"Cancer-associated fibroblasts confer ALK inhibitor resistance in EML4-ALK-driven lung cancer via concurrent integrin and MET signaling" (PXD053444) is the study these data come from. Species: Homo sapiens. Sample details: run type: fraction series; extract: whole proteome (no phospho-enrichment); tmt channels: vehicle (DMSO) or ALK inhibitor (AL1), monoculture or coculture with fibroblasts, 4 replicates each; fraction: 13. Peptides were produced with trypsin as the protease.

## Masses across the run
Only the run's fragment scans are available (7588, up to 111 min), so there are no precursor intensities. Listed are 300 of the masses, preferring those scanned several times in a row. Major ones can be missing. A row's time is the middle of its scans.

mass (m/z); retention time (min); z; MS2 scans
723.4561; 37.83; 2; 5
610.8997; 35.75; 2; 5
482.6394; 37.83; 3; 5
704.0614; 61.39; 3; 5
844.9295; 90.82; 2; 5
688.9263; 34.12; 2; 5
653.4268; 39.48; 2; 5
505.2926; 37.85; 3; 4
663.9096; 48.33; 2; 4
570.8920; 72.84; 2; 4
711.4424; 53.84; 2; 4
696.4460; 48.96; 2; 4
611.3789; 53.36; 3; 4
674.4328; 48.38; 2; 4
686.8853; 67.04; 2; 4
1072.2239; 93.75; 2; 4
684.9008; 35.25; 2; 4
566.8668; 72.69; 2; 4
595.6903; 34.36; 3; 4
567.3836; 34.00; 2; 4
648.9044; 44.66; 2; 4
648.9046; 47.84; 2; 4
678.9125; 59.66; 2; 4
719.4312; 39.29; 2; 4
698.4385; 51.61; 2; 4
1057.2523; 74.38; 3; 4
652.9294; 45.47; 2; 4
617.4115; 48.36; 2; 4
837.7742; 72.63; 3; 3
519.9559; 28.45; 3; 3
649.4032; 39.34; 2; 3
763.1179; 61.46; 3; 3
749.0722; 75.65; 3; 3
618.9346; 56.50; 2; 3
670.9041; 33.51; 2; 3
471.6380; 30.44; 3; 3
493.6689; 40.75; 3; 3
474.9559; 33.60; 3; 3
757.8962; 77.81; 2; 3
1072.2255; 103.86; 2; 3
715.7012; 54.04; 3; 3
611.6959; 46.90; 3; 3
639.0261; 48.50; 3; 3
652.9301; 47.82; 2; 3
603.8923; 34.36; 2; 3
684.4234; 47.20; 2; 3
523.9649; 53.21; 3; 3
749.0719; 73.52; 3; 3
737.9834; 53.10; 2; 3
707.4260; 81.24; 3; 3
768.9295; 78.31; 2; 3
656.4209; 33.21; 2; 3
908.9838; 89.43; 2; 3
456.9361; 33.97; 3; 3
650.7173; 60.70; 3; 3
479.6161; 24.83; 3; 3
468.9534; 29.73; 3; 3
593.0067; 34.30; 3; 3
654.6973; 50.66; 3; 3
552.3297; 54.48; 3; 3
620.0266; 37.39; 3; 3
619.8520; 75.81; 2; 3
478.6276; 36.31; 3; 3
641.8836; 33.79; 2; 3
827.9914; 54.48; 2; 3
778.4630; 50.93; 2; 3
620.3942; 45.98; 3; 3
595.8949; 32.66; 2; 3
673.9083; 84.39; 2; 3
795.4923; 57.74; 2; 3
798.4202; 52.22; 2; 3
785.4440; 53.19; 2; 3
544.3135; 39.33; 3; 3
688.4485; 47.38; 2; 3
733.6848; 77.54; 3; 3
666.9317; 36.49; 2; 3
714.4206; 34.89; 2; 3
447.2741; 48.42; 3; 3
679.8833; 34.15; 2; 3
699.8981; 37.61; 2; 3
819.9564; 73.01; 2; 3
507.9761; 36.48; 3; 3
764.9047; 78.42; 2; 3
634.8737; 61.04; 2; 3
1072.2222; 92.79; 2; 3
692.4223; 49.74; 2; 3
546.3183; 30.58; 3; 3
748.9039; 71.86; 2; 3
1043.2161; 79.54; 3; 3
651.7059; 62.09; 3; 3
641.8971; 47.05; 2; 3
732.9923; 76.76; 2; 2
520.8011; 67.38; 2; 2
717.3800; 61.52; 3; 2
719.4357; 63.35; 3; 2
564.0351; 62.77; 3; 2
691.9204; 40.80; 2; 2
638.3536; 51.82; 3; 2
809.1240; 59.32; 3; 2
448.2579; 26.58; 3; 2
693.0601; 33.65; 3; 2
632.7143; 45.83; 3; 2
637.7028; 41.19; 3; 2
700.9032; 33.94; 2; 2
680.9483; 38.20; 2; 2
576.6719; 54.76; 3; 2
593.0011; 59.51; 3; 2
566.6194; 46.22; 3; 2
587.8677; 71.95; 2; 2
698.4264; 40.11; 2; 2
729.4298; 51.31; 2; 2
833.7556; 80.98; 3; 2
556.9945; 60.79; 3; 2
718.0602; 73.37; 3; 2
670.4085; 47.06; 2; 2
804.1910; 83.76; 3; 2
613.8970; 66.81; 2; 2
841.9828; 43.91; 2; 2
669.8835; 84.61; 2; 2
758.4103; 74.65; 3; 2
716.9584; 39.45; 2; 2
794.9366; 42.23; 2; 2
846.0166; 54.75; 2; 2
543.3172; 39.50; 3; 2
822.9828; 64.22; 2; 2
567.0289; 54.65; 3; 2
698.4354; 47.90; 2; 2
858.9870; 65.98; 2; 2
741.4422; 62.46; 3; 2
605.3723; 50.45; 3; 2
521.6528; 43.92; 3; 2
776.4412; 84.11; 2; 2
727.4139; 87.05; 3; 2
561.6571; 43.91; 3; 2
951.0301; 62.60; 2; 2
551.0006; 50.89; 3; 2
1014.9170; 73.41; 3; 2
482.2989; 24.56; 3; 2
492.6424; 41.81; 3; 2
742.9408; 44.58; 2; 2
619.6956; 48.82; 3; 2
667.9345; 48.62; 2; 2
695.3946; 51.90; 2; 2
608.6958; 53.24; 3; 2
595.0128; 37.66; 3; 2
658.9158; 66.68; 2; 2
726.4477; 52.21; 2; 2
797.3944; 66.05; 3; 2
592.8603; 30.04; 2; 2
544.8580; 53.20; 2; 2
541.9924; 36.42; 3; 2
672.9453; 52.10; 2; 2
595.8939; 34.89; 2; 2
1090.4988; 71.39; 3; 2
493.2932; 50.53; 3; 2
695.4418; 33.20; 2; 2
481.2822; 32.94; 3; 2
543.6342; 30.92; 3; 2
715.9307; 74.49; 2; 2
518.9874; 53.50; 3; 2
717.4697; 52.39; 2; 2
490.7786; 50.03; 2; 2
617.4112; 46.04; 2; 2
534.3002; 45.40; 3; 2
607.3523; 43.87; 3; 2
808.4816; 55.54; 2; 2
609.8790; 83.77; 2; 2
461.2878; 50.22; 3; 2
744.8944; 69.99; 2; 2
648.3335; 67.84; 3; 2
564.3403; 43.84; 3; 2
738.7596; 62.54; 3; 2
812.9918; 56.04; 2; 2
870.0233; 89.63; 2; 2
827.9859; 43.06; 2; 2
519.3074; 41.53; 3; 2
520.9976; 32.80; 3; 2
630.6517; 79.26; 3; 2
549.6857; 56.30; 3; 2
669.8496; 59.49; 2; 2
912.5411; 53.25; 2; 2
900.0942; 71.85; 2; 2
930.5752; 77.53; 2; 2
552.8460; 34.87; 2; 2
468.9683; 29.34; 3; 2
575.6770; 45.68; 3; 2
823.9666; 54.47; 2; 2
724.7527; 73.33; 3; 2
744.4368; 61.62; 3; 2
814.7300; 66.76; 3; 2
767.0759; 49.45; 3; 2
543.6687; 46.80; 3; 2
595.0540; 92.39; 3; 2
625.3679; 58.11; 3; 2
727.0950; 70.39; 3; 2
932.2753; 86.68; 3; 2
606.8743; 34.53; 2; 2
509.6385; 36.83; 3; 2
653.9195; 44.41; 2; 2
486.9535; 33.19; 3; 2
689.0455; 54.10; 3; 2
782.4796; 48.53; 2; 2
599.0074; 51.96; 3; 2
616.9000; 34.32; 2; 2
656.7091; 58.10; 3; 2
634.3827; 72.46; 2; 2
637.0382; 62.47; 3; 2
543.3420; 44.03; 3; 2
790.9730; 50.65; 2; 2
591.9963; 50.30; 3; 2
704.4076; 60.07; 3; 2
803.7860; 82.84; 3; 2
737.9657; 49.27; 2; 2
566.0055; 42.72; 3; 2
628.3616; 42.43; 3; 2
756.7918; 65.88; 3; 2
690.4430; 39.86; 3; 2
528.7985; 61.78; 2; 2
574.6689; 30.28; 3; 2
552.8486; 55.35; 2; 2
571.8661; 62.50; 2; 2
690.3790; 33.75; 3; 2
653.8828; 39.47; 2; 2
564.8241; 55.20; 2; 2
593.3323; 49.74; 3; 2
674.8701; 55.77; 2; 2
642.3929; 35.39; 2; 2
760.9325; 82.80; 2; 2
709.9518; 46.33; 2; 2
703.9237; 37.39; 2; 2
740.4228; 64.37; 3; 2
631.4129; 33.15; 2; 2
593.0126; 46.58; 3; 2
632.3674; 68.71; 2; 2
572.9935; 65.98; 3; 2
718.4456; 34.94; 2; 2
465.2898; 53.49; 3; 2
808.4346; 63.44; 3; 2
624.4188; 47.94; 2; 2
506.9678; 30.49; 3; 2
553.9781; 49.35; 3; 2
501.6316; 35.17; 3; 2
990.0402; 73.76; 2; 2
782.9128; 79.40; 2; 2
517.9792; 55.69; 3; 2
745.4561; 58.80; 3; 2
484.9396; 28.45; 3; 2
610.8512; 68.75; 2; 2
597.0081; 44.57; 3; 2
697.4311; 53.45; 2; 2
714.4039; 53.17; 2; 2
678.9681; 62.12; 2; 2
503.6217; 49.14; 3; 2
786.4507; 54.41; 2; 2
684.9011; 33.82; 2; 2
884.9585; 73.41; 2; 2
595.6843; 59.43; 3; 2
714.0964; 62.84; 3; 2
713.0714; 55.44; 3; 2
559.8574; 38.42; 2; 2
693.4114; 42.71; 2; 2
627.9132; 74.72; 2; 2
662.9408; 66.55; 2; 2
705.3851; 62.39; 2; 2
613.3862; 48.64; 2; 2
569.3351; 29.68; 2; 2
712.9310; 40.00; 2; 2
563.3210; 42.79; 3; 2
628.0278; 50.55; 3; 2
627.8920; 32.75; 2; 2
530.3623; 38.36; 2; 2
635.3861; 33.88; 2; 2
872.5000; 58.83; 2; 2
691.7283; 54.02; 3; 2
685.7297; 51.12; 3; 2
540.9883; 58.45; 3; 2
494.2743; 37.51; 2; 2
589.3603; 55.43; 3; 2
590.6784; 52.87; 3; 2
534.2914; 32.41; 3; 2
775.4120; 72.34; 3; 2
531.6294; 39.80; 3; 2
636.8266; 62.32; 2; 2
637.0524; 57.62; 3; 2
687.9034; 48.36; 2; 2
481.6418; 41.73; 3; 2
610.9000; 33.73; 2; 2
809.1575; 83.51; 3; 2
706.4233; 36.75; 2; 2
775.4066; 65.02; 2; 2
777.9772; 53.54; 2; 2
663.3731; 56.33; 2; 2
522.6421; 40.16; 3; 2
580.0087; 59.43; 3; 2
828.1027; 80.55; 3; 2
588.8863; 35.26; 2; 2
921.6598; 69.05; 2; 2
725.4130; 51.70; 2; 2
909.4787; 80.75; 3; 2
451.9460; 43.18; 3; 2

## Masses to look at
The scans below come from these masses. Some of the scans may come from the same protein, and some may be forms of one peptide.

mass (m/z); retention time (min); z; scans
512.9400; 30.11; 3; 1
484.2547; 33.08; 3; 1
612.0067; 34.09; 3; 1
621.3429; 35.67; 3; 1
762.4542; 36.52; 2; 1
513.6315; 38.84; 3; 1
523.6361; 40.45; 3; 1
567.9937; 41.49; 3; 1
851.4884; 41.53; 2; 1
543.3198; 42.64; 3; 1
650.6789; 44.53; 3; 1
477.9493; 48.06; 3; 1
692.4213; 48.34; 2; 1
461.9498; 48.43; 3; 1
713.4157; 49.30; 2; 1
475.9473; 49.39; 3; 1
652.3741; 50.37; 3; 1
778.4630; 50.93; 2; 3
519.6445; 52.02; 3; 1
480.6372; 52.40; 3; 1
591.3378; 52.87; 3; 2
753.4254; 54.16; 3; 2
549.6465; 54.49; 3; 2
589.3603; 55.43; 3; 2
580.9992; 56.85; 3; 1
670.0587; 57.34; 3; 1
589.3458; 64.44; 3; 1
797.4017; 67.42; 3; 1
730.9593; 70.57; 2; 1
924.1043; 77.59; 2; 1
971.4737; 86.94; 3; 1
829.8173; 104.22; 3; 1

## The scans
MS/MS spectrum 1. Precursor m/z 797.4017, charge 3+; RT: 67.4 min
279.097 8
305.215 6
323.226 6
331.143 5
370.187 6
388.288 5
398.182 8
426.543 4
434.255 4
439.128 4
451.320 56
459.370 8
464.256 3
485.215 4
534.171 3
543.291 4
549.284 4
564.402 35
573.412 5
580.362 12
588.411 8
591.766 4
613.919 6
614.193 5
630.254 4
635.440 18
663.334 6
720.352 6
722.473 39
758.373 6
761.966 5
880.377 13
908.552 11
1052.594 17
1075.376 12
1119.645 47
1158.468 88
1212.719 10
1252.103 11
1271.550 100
Best hit: [TMTpro]-EDGGGC[Carbamidomethyl]YDIPNWSALK[TMTpro], probability 0.99
From: Glycogen debranching enzyme (AGL, P35573)
Ions assigned: y1 at 451.320; y2 at 564.402; y3 at 635.440; y4 at 722.473; y5 at 908.552; y7 at 1119.645; b1 at 434.255; b2 at 549.284; b5 at 720.352; b6 at 880.377; b8 at 1158.468; b9 at 1271.550; int YD at 279.097; int PNW at 398.182; int C[Carbamidomethyl]YD at 439.128; int PNWS at 485.215; tag ion at 305.215

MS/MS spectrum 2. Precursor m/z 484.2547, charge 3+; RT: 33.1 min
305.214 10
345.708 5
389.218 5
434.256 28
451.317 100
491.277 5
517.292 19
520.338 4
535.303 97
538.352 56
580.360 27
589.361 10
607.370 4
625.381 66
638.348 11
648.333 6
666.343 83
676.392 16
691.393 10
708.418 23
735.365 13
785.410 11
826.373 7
Best hit: [TMTpro]-ETMC[Carbamidomethyl]SSK[TMTpro], probability 0.99
From: Unconventional myosin-Ic (MYO1C, O00159)
Ions assigned: y1 at 451.317; y2 at 538.352; y3 at 625.381; y4 at 785.410; b1 at 434.256; b2 at 535.303; b3 at 666.343; b4 at 826.373; y2-H2O at 520.338; y3-H2O at 607.370; b2-H2O at 517.292; b3-H2O at 648.333; a3 at 638.348; tag ion at 305.214

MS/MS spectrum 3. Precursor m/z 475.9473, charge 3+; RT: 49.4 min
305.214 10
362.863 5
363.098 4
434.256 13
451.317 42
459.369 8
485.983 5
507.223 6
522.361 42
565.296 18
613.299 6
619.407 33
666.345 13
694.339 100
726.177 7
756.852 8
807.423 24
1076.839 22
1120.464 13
Best hit: [TMTpro]-EMELPAK[TMTpro], probability 0.99
From: Plectin (PLEC, Q15149)
Ions assigned: y1 at 451.317; y2 at 522.361; y3 at 619.407; b1 at 434.256; b2 at 565.296; b3 at 694.339; b4 at 807.423; a3 at 666.345; tag ion at 305.214

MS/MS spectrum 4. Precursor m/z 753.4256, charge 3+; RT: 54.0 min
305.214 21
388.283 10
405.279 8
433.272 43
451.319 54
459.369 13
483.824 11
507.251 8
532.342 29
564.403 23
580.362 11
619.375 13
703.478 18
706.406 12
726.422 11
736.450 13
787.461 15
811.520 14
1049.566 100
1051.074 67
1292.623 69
Best hit: [TMTpro]-QVSSVNEEDFVRLK[TMTpro], probability 0.98
From: Interleukin-6 receptor subunit beta (IL6ST, P40189)
Ions assigned: y1 at 451.319; y2 at 564.403; y5 2+ at 483.824; b1 at 433.272; b2 at 532.342; b3 at 619.375; b4 at 706.406; b9 at 1292.623; y3-NH3 at 703.478; b5-H2O at 787.461; a1 at 405.279; tag ion at 305.214

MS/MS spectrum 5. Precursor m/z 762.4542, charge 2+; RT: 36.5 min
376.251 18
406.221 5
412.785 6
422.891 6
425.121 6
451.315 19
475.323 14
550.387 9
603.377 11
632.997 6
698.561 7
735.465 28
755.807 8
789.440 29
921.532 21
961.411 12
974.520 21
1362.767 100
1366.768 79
Best hit: [TMTpro]-AVQADGQVK[TMTpro], probability 0.90
From: Programmed cell death 6-interacting protein (PDCD6IP, Q8WUM4)
Ions assigned: y1 at 451.315; y2 at 550.387; y4 at 735.465; y6 at 921.532; b1 at 376.251; b2 at 475.323; b3 at 603.377; b5 at 789.440; b7 at 974.520

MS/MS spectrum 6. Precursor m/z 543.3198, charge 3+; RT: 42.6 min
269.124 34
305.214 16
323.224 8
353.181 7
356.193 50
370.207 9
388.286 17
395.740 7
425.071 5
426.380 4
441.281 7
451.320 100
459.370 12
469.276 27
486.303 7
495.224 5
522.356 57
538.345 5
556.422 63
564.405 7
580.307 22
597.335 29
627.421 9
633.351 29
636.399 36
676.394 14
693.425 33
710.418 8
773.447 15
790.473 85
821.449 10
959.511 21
Best hit: LQNLQLQPGNAK[TMTpro], probability 0.99
From: Sterol carrier protein 2 (SCP2, P22307)
Ions assigned: y1 at 451.320; y2 at 522.356; y3 at 636.399; y4 at 693.425; y5 at 790.473; y5 2+ at 395.740; b3 at 356.193; b4 at 469.276; b5 at 597.335; b6 at 710.418; y4-NH3 at 676.394; y5-NH3 at 773.447; b5-NH3 at 580.307; b7-NH3 at 821.449; a4 at 441.281; int PGN at 269.124; int QLQ at 370.207; tag ion at 305.214

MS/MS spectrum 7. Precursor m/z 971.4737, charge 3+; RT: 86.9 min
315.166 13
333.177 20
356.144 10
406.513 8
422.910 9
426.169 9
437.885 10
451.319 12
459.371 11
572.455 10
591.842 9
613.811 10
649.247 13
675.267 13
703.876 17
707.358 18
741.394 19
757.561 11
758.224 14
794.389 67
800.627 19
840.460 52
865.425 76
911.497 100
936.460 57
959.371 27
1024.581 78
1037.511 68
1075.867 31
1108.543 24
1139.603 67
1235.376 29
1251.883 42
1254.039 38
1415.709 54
Best hit: no reliable match

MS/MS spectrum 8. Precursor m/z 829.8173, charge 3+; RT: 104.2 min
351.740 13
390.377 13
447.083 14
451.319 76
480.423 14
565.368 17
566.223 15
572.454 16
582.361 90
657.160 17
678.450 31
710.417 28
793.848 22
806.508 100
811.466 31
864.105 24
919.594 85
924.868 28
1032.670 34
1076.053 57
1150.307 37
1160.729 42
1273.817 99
Best hit: [TMTpro]-FLIQILQLMANSTQMK[TMTpro], probability 0.99
From: N-alpha-acetyltransferase 40 (NAA40, Q86UY6)
Ions assigned: y1 at 451.319; y2 at 582.361; y3 at 710.417; y4 at 811.466; b2 at 565.368; b3 at 678.450; b4 at 806.508; b5 at 919.594; b6 at 1032.670; b7 at 1160.729; b8 at 1273.817

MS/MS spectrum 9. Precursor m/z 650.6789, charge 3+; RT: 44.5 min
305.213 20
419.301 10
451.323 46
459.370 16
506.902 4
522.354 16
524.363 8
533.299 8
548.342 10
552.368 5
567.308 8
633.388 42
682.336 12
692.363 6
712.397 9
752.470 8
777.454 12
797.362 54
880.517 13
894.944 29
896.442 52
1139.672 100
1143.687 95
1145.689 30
Best hit: [TMTpro]-FDDDVVSRC[Carbamidomethyl]TK[TMTpro], probability 0.99
From: Ubiquitin carboxyl-terminal hydrolase 7 (USP7, Q93009)
Ions assigned: y1 at 451.323; y2 at 552.368; y3 at 712.397; y9 2+ at 692.363; b2 at 567.308; b3 at 682.336; b4 at 797.362; tag ion at 305.213

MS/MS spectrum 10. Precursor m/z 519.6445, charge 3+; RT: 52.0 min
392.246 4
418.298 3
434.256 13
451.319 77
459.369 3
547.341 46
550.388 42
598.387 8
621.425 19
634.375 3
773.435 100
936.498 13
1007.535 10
Best hit: [TMTpro]-ELPEYAVK[TMTpro], probability 0.99
From: Vitamin D-binding protein (GC, Q3MHN5, Bos taurus), a common contaminant
Ions assigned: y1 at 451.319; y2 at 550.388; y3 at 621.425; b1 at 434.256; b2 at 547.341; b4 at 773.435; b5 at 936.498; b6 at 1007.535

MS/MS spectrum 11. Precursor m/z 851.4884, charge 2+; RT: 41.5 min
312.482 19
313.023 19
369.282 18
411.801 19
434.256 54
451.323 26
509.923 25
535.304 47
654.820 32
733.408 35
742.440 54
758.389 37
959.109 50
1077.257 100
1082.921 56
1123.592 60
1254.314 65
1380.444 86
Best hit: [TMTpro]-ETPTQVYQK[TMTpro], probability 0.99
From: Centrosomal protein of 170 kDa (CEP170, Q5SW79)
Ions assigned: y1 at 451.323; y3 at 742.440; b1 at 434.256; b2 at 535.304; b4 at 733.408; b7 at 1123.592

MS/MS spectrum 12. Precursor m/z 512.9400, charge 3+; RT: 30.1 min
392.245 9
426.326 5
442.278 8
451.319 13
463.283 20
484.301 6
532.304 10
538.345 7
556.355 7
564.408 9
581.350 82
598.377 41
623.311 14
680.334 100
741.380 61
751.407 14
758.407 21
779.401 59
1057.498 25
Best hit: [TMTpro]-SAC[Carbamidomethyl]GVC[Carbamidomethyl]PGRLR, probability 0.99
From: Large ribosomal subunit protein eL34 (RPL34, P49207)
Ions assigned: y5 at 598.377; y6 at 758.407; b1 at 392.245; b2 at 463.283; b3 at 623.311; b4 at 680.334; b5 at 779.401; y4-NH3 at 484.301; y5-NH3 at 581.350; y6-NH3 at 741.380; y9-NH3 at 1057.498; a5 at 751.407

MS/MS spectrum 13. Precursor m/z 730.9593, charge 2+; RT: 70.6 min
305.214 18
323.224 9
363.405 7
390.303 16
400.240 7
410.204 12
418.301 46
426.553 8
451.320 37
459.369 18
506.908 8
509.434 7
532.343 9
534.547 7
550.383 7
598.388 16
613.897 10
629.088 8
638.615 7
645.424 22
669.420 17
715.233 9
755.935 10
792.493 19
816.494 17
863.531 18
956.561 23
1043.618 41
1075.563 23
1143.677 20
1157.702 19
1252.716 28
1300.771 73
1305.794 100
Best hit: [TMTpro]-IGGIFAFK[TMTpro], probability 0.99
From: Sterol carrier protein 2 (SCP2, P22307)
Ions assigned: y1 at 451.320; y2 at 598.388; y3 at 669.420; y4 at 816.494; y7 at 1043.618; b1 at 418.301; b3 at 532.343; b4 at 645.424; b5 at 792.493; b6 at 863.531; y4-NH3 2+ at 400.240; a1 at 390.303; tag ion at 305.214

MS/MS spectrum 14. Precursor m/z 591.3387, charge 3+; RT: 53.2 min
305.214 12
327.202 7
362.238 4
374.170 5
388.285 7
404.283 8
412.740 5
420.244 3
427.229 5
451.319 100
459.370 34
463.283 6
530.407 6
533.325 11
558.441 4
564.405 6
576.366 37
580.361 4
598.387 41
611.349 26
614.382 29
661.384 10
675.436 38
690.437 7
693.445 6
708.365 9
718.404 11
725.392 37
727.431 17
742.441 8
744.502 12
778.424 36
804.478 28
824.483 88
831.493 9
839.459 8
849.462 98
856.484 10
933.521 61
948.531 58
Best hit: [TMTpro]-VESTGAVPEFK[TMTpro], probability 0.99
From: Hydroxysteroid dehydrogenase-like protein 2 (HSDL2, Q6YN16)
Ions assigned: y1 at 451.319; y2 at 598.387; y3 at 727.431; y4 at 824.483; b1 at 404.283; b2 at 533.325; b5 at 778.424; b6 at 849.462; b7 at 948.531; int PEF at 374.170; tag ion at 305.214

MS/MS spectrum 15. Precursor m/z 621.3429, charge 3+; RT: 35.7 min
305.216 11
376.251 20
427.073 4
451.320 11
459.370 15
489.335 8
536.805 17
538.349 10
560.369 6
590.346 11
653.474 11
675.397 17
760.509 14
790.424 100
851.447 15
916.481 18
Best hit: [TMTpro]-AIADDQRSYSK[TMTpro], probability 0.90
From: Ubiquitin conjugation factor E4 B (UBE4B, O95155)
Ions assigned: y1 at 451.320; y2 at 538.349; y6 2+ at 536.805; b1 at 376.251; b2 at 489.335; b3 at 560.369; b4 at 675.397; b5 at 790.424

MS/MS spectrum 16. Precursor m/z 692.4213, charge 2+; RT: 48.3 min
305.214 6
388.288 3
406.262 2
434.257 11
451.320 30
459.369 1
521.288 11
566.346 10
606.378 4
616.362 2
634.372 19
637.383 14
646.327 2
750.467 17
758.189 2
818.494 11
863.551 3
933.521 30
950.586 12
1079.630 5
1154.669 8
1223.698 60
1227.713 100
Best hit: [TMTpro]-ESLIADK[TMTpro], probability 0.95
From: Cytoplasmic FMR1-interacting protein 1 (CYFIP1, Q7L576) (or a close relative)
Ions assigned: y1 at 451.320; y2 at 566.346; y3 at 637.383; y4 at 750.467; y5 at 863.551; y6 at 950.586; b1 at 434.257; b2 at 521.288; b3 at 634.372; b5 at 818.494; b6 at 933.521; b3-H2O at 616.362; a1 at 406.262; a3 at 606.378; tag ion at 305.214

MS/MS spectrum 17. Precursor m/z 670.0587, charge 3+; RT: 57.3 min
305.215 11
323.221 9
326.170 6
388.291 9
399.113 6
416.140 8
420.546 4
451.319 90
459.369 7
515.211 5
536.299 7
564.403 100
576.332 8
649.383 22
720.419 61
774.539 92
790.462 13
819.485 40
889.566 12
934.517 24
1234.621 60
Best hit: [TMTpro]-SGSLAVDNADPILK[TMTpro], probability 0.99
From: Glycogen debranching enzyme (AGL, P35573)
Ions assigned: y1 at 451.319; y2 at 564.403; y4 at 774.539; y5 at 889.566; b3 at 536.299; b4 at 649.383; b5 at 720.419; b6 at 819.485; b7 at 934.517; b10 at 1234.621; int DPI at 326.170; int DNAD at 416.140; tag ion at 305.215

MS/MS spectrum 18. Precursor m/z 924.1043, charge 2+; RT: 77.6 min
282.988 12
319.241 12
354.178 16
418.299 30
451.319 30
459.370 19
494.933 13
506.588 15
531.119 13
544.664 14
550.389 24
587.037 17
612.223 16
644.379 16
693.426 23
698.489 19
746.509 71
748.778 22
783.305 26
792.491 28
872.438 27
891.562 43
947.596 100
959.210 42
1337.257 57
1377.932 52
Best hit: [TMTpro]-IFQVVPIPVVK[TMTpro], probability 0.99
From: Cell migration-inducing and hyaluronan-binding protein (CEMIP, Q8WUJ3)
Ions assigned: y1 at 451.319; y2 at 550.389; y4 at 746.509; b1 at 418.299; b3 at 693.426; b4 at 792.491; b5 at 891.562

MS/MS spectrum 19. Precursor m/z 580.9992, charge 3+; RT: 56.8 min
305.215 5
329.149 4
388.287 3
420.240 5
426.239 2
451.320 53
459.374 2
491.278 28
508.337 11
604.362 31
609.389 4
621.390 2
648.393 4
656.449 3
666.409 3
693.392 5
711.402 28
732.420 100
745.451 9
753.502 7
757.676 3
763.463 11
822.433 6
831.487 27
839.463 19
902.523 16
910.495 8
Best hit: [TMTpro]-DALQVAQEMK[TMTpro], probability 0.99
From: Ras-related protein Rab-34 (RAB34, Q9BZG1)
Ions assigned: y1 at 451.320; y3 at 711.402; y4 at 839.463; y5 at 910.495; b1 at 420.240; b2 at 491.278; b3 at 604.362; b4 at 732.420; b5 at 831.487; b6 at 902.523; y3-H2O at 693.392; y4-NH3 at 822.433; tag ion at 305.215

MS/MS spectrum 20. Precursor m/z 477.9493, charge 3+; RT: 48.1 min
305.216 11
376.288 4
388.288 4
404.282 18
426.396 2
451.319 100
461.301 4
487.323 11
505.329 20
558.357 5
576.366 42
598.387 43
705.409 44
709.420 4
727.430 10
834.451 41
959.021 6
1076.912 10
Best hit: [TMTpro]-VTAEEFK[TMTpro], probability 0.99
From: Peptidyl-prolyl cis-trans isomerase FKBP9 (FKBP9, O95302) (or a close relative)
Ions assigned: y1 at 451.319; y2 at 598.387; y3 at 727.430; b1 at 404.282; b2 at 505.329; b3 at 576.366; b4 at 705.409; b5 at 834.451; y3-H2O at 709.420; b2-H2O at 487.323; b3-H2O at 558.357; a1 at 376.288; tag ion at 305.216

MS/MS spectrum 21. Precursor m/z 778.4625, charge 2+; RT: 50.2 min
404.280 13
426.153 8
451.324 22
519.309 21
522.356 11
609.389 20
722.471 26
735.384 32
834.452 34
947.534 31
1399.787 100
Best hit: [TMTpro]-VDSEVLSAK[TMTpro], probability 0.99
From: MMS19 nucleotide excision repair protein homolog (MMS19, Q96T76)
Ions assigned: y1 at 451.324; y2 at 522.356; y3 at 609.389; y4 at 722.471; b1 at 404.280; b2 at 519.309; b4 at 735.384; b5 at 834.452; b6 at 947.534

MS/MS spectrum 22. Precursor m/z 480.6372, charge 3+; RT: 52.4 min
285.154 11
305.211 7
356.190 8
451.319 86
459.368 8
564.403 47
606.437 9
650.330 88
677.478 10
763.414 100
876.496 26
Best hit: [TMTpro]-TEDIIIK[TMTpro], probability 0.90
From: Leucine--tRNA ligase, cytoplasmic (LARS1, Q9P2J5) (or a close relative)
Ions assigned: y1 at 451.319; y2 at 564.403; b3 at 650.330; b4 at 763.414; b5 at 876.496; tag ion at 305.211

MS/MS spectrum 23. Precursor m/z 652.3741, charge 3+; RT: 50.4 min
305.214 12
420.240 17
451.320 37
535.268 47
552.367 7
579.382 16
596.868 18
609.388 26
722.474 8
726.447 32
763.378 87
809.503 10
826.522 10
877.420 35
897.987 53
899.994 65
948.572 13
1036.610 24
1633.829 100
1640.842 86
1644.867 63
Best hit: [TMTpro]-DDLDNIRSLGTK[TMTpro], probability 0.99
From: Integrin beta-5 (ITGB5, P18084)
Ions assigned: y1 at 451.320; y2 at 552.367; y3 at 609.388; y4 at 722.474; y5 at 809.503; y8 2+ at 596.868; b1 at 420.240; b2 at 535.268; b4 at 763.378; b5 at 877.420; y6-NH3 at 948.572; tag ion at 305.214

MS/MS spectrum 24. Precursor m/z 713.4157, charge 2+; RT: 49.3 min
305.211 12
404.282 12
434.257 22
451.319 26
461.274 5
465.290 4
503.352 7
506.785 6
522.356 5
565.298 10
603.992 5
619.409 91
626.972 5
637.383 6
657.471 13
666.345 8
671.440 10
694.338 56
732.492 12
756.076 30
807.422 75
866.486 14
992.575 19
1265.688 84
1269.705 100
Same neutral mass as scan 3, in a different charge state and at about the same time. The peaks in common include that scan's b1, b2, b3, b4, y1, y2 and y3.
Best hit: [TMTpro]-EMELPAK[TMTpro], probability 0.99
From: Plectin (PLEC, Q15149)
Ions assigned: y1 at 451.319; y2 at 522.356; y3 at 619.409; y4 at 732.492; y6 at 992.575; b1 at 434.257; b2 at 565.298; b3 at 694.338; b4 at 807.422; a3 at 666.345

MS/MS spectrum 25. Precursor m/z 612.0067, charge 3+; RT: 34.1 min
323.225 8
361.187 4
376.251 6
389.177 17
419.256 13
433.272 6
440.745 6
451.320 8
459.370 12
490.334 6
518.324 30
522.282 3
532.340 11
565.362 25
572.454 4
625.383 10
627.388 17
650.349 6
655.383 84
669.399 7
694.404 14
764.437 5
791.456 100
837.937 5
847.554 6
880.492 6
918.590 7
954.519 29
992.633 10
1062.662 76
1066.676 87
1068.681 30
Best hit: [TMTpro]-NVHPQYPEGGK[TMTpro], probability 0.99
From: NADH-cytochrome b5 reductase 2 (CYB5R2, Q6BCY4)
Ions assigned: y1 at 451.320; y3 at 565.362; y4 at 694.404; y5 at 791.456; y6 at 954.519; b1 at 419.256; b2 at 518.324; b3 at 655.383; b5 at 880.492; b6 2+ at 522.282; a2 at 490.334; a3 at 627.388

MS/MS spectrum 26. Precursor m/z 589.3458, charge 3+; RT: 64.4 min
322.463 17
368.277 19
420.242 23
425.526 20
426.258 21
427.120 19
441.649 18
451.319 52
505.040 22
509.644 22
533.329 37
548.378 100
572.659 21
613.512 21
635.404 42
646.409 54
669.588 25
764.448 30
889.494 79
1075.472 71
Best hit: [TMTpro]-DLLNELESPK[TMTpro], probability 0.99
From: WD repeat-containing protein 11 (WDR11, Q9BZH6)
Ions assigned: y1 at 451.319; y2 at 548.378; y3 at 635.404; y4 at 764.448; b1 at 420.242; b2 at 533.329; b3 at 646.409; b5 at 889.494

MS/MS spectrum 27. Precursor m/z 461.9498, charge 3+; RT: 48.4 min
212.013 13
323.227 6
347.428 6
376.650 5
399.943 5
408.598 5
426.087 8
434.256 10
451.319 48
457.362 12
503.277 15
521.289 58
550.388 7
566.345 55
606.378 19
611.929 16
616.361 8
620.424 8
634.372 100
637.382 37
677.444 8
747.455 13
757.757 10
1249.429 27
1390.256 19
Same neutral mass as scan 16, in a different charge state and at about the same time. The peaks in common include scan 16's b1, b2, b3, y1, y2 and y3.
Best hit: [TMTpro]-ESLIADK[TMTpro], probability 0.95
From: Cytoplasmic FMR1-interacting protein 1 (CYFIP1, Q7L576) (or a close relative)
Ions assigned: y1 at 451.319; y2 at 566.345; y3 at 637.382; b1 at 434.256; b2 at 521.289; b3 at 634.372; b4 at 747.455; b2-H2O at 503.277; b3-H2O at 616.361; a3 at 606.378

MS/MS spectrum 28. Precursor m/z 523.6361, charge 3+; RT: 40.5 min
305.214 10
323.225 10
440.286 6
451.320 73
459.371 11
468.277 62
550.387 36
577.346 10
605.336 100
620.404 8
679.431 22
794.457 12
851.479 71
Best hit: [TMTpro]-YHIGDEVK[TMTpro], probability 0.99
From: Protein RRP5 homolog (PDCD11, Q14690)
Ions assigned: y1 at 451.320; y2 at 550.387; y3 at 679.431; y4 at 794.457; y5 at 851.479; b1 at 468.277; b2 at 605.336; a1 at 440.286; a2 at 577.346; tag ion at 305.214

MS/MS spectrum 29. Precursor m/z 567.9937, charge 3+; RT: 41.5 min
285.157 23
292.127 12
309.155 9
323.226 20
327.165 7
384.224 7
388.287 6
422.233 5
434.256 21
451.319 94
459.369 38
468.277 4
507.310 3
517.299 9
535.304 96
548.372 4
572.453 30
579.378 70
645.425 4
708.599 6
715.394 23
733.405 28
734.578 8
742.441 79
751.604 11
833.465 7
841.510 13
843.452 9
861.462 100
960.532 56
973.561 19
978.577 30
The same neutral mass as scan 11, in a different charge state and at about the same time. Shared peaks include scan 11's b1, b2, b4, y1 and y3.
Best hit: [TMTpro]-ETPTQVYQK[TMTpro], probability 0.99
From: Centrosomal protein of 170 kDa (CEP170, Q5SW79)
Ions assigned: y1 at 451.319; y2 at 579.378; y3 at 742.441; y4 at 841.510; b1 at 434.256; b2 at 535.304; b4 at 733.405; b5 at 861.462; b6 at 960.532; b2-H2O at 517.299; b4-H2O at 715.394; b5-H2O at 843.452; a2 at 507.310; a5 at 833.465; int YQ at 292.127; int PTQ-H2O at 309.155; int PTQ at 327.165

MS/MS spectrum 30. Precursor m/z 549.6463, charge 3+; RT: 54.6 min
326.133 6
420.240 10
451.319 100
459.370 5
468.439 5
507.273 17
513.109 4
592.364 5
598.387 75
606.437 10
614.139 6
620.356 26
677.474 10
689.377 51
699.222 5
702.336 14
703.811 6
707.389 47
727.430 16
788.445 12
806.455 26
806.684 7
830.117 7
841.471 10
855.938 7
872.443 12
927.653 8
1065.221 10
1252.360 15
Best hit: [TMTpro]-DSLSVNEFK[TMTpro], probability 0.99
From: Protein S100-A13 (S100A13, Q99584)
Ions assigned: y1 at 451.319; y2 at 598.387; y3 at 727.430; y4 at 841.471; b1 at 420.240; b2 at 507.273; b3 at 620.356; b4 at 707.389; b5 at 806.455; b4-H2O at 689.377; b5-H2O at 788.445; a3 at 592.364

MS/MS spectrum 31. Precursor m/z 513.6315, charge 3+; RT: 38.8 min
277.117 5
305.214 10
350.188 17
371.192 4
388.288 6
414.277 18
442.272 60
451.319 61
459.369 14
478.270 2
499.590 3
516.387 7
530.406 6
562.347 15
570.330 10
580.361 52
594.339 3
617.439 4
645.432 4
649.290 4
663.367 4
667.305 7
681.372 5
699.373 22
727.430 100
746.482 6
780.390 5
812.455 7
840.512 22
Best hit: [TMTpro]-HQEIFEK[TMTpro], probability 0.99
From: Dedicator of cytokinesis protein 1 (DOCK1, Q14185)
Ions assigned: y1 at 451.319; y2 at 580.361; y3 at 727.430; y4 at 840.512; b1 at 442.272; b2 at 570.330; b3 at 699.373; b3 2+ at 350.188; b4 at 812.455; y2-H2O at 562.347; a1 at 414.277; int FE at 277.117; int QEI at 371.192; tag ion at 305.214

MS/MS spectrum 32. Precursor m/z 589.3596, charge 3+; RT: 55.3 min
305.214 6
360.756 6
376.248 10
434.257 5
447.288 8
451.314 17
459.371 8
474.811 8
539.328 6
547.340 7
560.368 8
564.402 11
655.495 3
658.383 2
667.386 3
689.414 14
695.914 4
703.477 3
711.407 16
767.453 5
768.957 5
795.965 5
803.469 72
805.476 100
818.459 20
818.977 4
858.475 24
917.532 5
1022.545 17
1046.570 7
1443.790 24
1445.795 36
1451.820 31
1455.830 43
Best hit: [TMTpro]-AALEEVERLK[TMTpro], probability 0.99
From: Plectin (PLEC, Q15149)
Ions assigned: y1 at 451.314; y2 at 564.402; y3 2+ at 360.756; y5 2+ at 474.811; y6 2+ at 539.328; y9 2+ at 695.914; b1 at 376.248; b2 at 447.288; b3 at 560.368; b4 at 689.414; b5 at 818.459; b6 at 917.532; b7 at 1046.570; b9 2+ at 658.383; y3-NH3 at 703.477; tag ion at 305.214

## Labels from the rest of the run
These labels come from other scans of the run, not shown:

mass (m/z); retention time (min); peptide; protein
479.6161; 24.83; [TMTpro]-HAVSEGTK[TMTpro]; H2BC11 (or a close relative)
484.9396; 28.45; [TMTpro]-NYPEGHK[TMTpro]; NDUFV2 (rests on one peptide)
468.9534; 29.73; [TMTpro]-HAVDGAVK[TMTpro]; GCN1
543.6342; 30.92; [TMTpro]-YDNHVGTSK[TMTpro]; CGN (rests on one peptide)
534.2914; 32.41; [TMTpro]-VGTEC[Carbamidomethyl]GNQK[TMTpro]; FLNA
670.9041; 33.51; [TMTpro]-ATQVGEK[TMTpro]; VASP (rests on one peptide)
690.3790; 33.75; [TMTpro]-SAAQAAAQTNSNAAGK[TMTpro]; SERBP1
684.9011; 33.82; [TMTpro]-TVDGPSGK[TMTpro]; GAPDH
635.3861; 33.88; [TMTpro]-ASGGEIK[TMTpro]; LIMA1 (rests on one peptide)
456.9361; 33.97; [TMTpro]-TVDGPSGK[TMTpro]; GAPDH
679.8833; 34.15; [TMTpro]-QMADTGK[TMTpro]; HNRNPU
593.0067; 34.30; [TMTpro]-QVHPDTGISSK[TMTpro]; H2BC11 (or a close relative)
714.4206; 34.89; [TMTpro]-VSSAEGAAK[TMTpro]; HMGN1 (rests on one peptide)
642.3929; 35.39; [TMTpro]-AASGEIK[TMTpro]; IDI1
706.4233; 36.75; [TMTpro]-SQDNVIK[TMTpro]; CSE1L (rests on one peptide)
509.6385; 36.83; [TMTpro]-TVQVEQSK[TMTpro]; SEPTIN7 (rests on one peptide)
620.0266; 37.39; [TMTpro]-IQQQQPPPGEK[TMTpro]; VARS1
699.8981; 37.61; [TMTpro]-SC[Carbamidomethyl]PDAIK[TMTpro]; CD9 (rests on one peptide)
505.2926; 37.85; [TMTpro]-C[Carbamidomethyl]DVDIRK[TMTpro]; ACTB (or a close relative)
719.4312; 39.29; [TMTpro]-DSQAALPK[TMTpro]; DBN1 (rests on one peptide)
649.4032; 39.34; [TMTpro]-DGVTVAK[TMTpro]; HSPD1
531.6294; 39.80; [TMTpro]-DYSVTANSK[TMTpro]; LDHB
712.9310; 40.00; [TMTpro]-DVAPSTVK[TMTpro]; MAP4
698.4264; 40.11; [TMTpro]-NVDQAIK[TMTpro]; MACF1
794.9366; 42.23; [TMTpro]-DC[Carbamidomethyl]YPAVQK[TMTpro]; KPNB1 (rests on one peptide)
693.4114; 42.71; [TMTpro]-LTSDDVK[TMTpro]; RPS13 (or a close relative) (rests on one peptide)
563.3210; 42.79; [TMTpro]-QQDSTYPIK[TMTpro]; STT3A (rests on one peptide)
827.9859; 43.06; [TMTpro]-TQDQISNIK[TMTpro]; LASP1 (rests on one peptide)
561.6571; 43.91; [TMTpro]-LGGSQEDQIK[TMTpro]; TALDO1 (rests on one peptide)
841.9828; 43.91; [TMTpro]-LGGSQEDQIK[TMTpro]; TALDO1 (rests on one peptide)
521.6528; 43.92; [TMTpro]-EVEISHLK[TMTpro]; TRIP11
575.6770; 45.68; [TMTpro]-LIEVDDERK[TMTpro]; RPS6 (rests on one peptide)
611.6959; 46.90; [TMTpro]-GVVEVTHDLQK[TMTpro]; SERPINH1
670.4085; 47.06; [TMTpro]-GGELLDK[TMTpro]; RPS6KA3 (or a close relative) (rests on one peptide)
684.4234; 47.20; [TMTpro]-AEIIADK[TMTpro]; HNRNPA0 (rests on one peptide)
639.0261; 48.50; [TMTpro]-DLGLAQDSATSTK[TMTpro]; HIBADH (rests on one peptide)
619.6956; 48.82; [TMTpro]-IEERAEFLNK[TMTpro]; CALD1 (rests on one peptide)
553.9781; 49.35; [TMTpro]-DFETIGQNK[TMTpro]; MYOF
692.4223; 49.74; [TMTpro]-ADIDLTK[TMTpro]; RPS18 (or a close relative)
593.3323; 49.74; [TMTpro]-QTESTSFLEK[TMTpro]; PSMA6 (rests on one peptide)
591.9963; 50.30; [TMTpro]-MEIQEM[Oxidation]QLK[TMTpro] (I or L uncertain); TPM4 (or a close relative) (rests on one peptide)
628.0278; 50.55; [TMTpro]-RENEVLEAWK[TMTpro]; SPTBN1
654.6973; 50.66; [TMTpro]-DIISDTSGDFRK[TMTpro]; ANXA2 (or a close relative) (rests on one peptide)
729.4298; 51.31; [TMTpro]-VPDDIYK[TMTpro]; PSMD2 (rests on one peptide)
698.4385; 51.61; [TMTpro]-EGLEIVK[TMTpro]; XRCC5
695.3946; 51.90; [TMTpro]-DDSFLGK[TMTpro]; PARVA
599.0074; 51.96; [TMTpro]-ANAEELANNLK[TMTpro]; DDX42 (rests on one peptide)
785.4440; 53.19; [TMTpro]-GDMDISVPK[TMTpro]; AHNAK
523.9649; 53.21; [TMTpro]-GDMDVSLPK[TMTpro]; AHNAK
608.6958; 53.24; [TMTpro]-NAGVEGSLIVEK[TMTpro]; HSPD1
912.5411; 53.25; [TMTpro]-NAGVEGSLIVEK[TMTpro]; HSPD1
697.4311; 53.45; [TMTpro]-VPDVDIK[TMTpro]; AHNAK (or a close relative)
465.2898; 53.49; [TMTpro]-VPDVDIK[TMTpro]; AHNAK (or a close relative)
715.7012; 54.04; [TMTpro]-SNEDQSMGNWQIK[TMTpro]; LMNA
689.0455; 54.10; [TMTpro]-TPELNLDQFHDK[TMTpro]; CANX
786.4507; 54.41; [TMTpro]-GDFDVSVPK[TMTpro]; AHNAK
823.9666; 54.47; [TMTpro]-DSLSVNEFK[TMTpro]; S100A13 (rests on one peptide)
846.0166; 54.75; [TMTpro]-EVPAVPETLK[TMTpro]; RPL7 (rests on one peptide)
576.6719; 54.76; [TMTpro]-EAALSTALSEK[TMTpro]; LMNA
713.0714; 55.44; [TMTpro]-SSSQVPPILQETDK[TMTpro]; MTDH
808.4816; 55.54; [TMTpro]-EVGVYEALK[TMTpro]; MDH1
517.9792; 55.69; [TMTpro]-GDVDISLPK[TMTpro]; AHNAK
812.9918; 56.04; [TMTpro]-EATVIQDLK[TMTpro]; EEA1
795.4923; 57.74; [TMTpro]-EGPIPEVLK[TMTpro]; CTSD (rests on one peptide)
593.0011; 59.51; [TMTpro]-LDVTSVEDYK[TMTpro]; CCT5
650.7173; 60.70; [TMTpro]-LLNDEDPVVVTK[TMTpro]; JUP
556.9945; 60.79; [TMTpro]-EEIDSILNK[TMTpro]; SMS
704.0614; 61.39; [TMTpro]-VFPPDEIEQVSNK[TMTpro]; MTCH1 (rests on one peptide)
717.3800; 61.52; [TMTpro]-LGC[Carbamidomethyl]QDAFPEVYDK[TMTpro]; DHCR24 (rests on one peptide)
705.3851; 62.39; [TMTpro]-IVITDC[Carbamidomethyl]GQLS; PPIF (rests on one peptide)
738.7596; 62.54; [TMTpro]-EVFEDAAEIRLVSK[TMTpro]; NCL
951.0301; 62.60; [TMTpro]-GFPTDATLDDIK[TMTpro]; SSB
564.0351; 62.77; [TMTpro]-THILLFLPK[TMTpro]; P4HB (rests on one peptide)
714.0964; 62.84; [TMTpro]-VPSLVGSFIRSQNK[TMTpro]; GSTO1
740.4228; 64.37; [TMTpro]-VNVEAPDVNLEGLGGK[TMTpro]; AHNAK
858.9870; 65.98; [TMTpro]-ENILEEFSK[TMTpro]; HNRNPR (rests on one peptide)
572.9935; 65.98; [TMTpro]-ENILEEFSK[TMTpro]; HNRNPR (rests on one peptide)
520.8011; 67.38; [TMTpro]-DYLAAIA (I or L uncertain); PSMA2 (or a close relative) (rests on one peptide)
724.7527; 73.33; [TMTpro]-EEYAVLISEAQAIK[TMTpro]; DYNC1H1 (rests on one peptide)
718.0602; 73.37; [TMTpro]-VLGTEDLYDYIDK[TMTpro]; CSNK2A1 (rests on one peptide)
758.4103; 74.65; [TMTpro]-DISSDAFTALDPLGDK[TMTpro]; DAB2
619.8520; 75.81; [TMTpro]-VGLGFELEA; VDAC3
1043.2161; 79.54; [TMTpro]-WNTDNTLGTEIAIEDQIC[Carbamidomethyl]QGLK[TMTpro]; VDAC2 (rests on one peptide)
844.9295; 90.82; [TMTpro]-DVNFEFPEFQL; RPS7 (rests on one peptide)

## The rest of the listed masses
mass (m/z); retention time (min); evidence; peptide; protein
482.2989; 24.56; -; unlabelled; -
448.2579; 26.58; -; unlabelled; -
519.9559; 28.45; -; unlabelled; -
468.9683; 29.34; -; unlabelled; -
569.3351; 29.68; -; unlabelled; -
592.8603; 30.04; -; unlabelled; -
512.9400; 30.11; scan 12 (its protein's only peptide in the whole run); [TMTpro]-SAC[Carbamidomethyl]GVC[Carbamidomethyl]PGRLR; RPL34 (rests on one peptide)
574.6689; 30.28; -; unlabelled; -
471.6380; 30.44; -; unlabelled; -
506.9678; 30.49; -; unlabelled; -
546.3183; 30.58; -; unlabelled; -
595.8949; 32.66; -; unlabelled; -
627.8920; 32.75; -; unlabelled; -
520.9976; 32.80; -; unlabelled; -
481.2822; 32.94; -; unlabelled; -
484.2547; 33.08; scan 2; [TMTpro]-ETMC[Carbamidomethyl]SSK[TMTpro]; MYO1C
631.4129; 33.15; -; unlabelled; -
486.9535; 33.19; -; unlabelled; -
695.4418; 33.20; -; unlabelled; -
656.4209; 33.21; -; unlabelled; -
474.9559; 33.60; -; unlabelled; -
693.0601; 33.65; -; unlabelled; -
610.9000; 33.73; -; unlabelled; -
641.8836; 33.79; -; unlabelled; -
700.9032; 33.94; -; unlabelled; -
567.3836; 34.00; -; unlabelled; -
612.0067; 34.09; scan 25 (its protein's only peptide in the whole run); [TMTpro]-NVHPQYPEGGK[TMTpro]; CYB5R2 (rests on one peptide)
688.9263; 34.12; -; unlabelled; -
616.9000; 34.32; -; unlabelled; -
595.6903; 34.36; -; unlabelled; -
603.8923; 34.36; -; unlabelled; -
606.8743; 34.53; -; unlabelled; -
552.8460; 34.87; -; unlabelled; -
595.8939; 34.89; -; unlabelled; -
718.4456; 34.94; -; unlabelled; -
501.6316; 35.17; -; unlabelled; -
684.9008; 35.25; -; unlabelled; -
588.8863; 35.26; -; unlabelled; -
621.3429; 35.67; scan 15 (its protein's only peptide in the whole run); [TMTpro]-AIADDQRSYSK[TMTpro]; UBE4B (rests on one peptide)
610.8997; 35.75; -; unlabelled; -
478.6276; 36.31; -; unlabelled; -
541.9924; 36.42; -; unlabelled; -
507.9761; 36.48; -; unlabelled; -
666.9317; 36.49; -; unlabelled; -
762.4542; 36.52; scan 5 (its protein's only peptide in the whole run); [TMTpro]-AVQADGQVK[TMTpro]; PDCD6IP (rests on one peptide)
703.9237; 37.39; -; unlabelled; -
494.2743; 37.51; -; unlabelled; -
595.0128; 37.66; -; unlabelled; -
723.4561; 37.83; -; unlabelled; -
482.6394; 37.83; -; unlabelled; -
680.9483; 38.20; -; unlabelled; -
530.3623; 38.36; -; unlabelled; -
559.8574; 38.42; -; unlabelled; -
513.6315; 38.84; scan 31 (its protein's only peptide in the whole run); [TMTpro]-HQEIFEK[TMTpro]; DOCK1 (rests on one peptide)
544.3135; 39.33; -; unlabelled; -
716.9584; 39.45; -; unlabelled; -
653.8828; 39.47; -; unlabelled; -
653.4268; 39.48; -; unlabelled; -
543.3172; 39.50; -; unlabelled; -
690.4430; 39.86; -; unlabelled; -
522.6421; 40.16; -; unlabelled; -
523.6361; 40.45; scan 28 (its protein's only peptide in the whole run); [TMTpro]-YHIGDEVK[TMTpro]; PDCD11 (rests on one peptide)
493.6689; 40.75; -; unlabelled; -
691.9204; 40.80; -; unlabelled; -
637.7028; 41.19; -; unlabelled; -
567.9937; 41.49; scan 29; [TMTpro]-ETPTQVYQK[TMTpro]; CEP170
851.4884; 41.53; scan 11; [TMTpro]-ETPTQVYQK[TMTpro]; CEP170
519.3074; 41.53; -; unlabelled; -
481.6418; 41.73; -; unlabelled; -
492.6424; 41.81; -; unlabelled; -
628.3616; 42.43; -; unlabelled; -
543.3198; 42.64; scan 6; LQNLQLQPGNAK[TMTpro]; SCP2
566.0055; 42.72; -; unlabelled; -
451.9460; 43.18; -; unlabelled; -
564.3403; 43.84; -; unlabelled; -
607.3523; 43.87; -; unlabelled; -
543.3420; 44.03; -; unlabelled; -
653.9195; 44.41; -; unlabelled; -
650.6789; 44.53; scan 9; [TMTpro]-FDDDVVSRC[Carbamidomethyl]TK[TMTpro]; USP7
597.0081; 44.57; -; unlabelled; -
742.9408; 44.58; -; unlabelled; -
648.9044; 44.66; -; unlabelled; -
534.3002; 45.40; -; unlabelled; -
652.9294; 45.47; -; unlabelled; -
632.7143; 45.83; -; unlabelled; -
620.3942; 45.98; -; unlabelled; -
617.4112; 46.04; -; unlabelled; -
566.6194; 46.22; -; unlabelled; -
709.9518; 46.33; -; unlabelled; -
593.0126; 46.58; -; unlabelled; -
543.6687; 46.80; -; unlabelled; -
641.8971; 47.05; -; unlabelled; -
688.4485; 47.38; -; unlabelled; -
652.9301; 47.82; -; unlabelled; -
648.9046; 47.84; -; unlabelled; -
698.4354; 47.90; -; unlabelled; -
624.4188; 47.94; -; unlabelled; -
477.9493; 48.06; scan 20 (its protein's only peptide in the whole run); [TMTpro]-VTAEEFK[TMTpro]; FKBP9 (or a close relative) (rests on one peptide)
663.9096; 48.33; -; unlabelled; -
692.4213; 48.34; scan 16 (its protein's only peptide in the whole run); [TMTpro]-ESLIADK[TMTpro]; CYFIP1 (or a close relative) (rests on one peptide)
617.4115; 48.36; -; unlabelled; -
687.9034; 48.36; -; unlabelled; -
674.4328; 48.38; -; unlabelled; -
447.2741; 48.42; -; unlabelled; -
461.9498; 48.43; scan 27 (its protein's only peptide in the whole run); [TMTpro]-ESLIADK[TMTpro]; CYFIP1 (or a close relative) (rests on one peptide)
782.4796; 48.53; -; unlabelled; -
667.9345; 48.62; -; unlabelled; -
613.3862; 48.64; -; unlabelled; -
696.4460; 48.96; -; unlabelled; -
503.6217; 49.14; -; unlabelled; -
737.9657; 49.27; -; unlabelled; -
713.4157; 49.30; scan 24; [TMTpro]-EMELPAK[TMTpro]; PLEC
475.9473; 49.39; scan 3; [TMTpro]-EMELPAK[TMTpro]; PLEC
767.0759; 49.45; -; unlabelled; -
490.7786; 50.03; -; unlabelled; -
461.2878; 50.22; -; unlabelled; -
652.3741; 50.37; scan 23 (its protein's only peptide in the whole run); [TMTpro]-DDLDNIRSLGTK[TMTpro]; ITGB5 (rests on one peptide)
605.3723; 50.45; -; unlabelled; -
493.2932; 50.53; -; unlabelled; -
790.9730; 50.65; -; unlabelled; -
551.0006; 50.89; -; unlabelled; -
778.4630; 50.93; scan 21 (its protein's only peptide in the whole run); [TMTpro]-VDSEVLSAK[TMTpro]; MMS19 (rests on one peptide)
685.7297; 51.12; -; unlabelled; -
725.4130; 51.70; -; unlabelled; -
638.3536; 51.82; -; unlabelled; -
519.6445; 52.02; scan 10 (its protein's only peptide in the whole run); [TMTpro]-ELPEYAVK[TMTpro]; GC of Bos taurus, a contaminant (rests on one peptide)
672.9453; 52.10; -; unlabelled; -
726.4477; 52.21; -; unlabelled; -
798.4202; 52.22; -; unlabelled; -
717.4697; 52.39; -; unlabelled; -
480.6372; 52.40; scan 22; [TMTpro]-TEDIIIK[TMTpro]; LARS1 (or a close relative)
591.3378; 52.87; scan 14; [TMTpro]-VESTGAVPEFK[TMTpro]; HSDL2
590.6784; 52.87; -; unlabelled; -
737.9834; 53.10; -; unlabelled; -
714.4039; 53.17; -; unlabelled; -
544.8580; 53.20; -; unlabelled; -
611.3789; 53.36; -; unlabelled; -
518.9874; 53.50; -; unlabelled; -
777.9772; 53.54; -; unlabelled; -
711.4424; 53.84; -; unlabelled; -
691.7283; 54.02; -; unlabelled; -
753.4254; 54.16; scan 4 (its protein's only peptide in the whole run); [TMTpro]-QVSSVNEEDFVRLK[TMTpro]; IL6ST (rests on one peptide)
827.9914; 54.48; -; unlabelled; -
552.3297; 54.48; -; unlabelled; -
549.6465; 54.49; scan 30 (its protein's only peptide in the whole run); [TMTpro]-DSLSVNEFK[TMTpro]; S100A13 (rests on one peptide)
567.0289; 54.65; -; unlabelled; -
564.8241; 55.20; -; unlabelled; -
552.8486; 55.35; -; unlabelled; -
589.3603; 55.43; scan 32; [TMTpro]-AALEEVERLK[TMTpro]; PLEC
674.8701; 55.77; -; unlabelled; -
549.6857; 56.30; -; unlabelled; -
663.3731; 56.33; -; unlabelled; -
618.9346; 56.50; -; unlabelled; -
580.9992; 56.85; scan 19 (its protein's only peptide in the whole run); [TMTpro]-DALQVAQEMK[TMTpro]; RAB34 (rests on one peptide)
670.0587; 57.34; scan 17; [TMTpro]-SGSLAVDNADPILK[TMTpro]; AGL
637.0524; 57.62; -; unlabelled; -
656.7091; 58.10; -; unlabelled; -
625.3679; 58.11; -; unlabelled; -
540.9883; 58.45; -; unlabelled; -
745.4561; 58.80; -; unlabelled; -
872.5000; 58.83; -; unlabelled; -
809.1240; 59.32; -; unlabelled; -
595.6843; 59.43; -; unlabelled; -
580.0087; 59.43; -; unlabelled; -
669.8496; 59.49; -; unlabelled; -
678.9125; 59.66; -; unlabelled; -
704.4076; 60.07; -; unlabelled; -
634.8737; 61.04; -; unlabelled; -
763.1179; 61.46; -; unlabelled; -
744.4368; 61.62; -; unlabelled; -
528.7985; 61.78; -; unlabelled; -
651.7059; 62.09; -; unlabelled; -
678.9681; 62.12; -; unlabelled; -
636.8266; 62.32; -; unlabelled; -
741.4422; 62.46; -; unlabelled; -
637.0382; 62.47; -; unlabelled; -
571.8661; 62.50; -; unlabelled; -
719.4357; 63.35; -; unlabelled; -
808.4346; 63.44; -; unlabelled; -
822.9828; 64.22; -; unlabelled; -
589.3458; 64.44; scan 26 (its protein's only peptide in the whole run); [TMTpro]-DLLNELESPK[TMTpro]; WDR11 (rests on one peptide)
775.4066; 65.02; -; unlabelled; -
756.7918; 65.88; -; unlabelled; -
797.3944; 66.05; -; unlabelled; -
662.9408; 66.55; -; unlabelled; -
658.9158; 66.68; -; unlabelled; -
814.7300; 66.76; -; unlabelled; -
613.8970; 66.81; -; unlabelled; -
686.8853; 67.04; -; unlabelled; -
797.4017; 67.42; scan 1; [TMTpro]-EDGGGC[Carbamidomethyl]YDIPNWSALK[TMTpro]; AGL
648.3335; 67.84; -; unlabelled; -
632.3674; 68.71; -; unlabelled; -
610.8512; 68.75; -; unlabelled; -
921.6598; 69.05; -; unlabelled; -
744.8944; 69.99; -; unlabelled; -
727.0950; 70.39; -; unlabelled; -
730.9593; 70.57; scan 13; [TMTpro]-IGGIFAFK[TMTpro]; SCP2
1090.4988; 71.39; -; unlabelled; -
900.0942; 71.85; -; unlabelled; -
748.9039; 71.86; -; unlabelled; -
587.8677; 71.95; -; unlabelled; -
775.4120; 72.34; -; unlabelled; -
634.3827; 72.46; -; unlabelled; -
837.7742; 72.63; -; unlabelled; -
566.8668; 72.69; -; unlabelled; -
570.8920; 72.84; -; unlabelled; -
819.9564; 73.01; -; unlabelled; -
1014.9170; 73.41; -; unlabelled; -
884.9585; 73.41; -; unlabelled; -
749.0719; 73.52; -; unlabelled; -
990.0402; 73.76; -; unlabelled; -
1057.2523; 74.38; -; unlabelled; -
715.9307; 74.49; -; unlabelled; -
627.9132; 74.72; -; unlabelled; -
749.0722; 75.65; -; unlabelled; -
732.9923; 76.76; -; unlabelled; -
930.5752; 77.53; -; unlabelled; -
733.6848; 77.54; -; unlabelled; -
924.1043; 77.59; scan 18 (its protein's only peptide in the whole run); [TMTpro]-IFQVVPIPVVK[TMTpro]; CEMIP (rests on one peptide)
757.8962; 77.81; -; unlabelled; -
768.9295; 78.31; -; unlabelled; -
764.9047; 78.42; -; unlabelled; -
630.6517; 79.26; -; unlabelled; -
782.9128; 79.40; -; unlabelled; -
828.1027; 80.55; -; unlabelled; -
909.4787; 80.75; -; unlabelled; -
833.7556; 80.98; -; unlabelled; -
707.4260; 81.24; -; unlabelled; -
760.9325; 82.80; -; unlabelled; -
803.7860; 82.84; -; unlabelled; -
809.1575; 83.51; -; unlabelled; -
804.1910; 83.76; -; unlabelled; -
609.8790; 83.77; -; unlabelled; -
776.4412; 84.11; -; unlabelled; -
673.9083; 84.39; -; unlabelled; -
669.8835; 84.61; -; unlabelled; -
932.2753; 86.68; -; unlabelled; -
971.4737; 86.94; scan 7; unlabelled; -
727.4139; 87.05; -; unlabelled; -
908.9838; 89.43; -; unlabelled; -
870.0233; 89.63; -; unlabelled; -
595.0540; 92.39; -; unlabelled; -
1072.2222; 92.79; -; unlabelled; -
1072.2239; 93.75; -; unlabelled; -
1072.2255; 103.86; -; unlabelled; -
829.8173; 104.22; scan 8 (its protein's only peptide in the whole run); [TMTpro]-FLIQILQLMANSTQMK[TMTpro]; NAA40 (rests on one peptide)

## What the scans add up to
- Scans 1 and 17: 2 peptides of Glycogen debranching enzyme (AGL, P35573). These scans cover residues 876-889 and 917-932 of its 1532 residues.
- Scans 3, 24 and 32: 2 peptides of Plectin (PLEC, Q15149). These scans cover residues 463-469 and 2143-2152 of its 4684 residues.
- Scans 6 and 13: 2 peptides of Sterol carrier protein 2 (SCP2, P22307). These scans cover residues 455-462 and 535-546 of its 547 residues.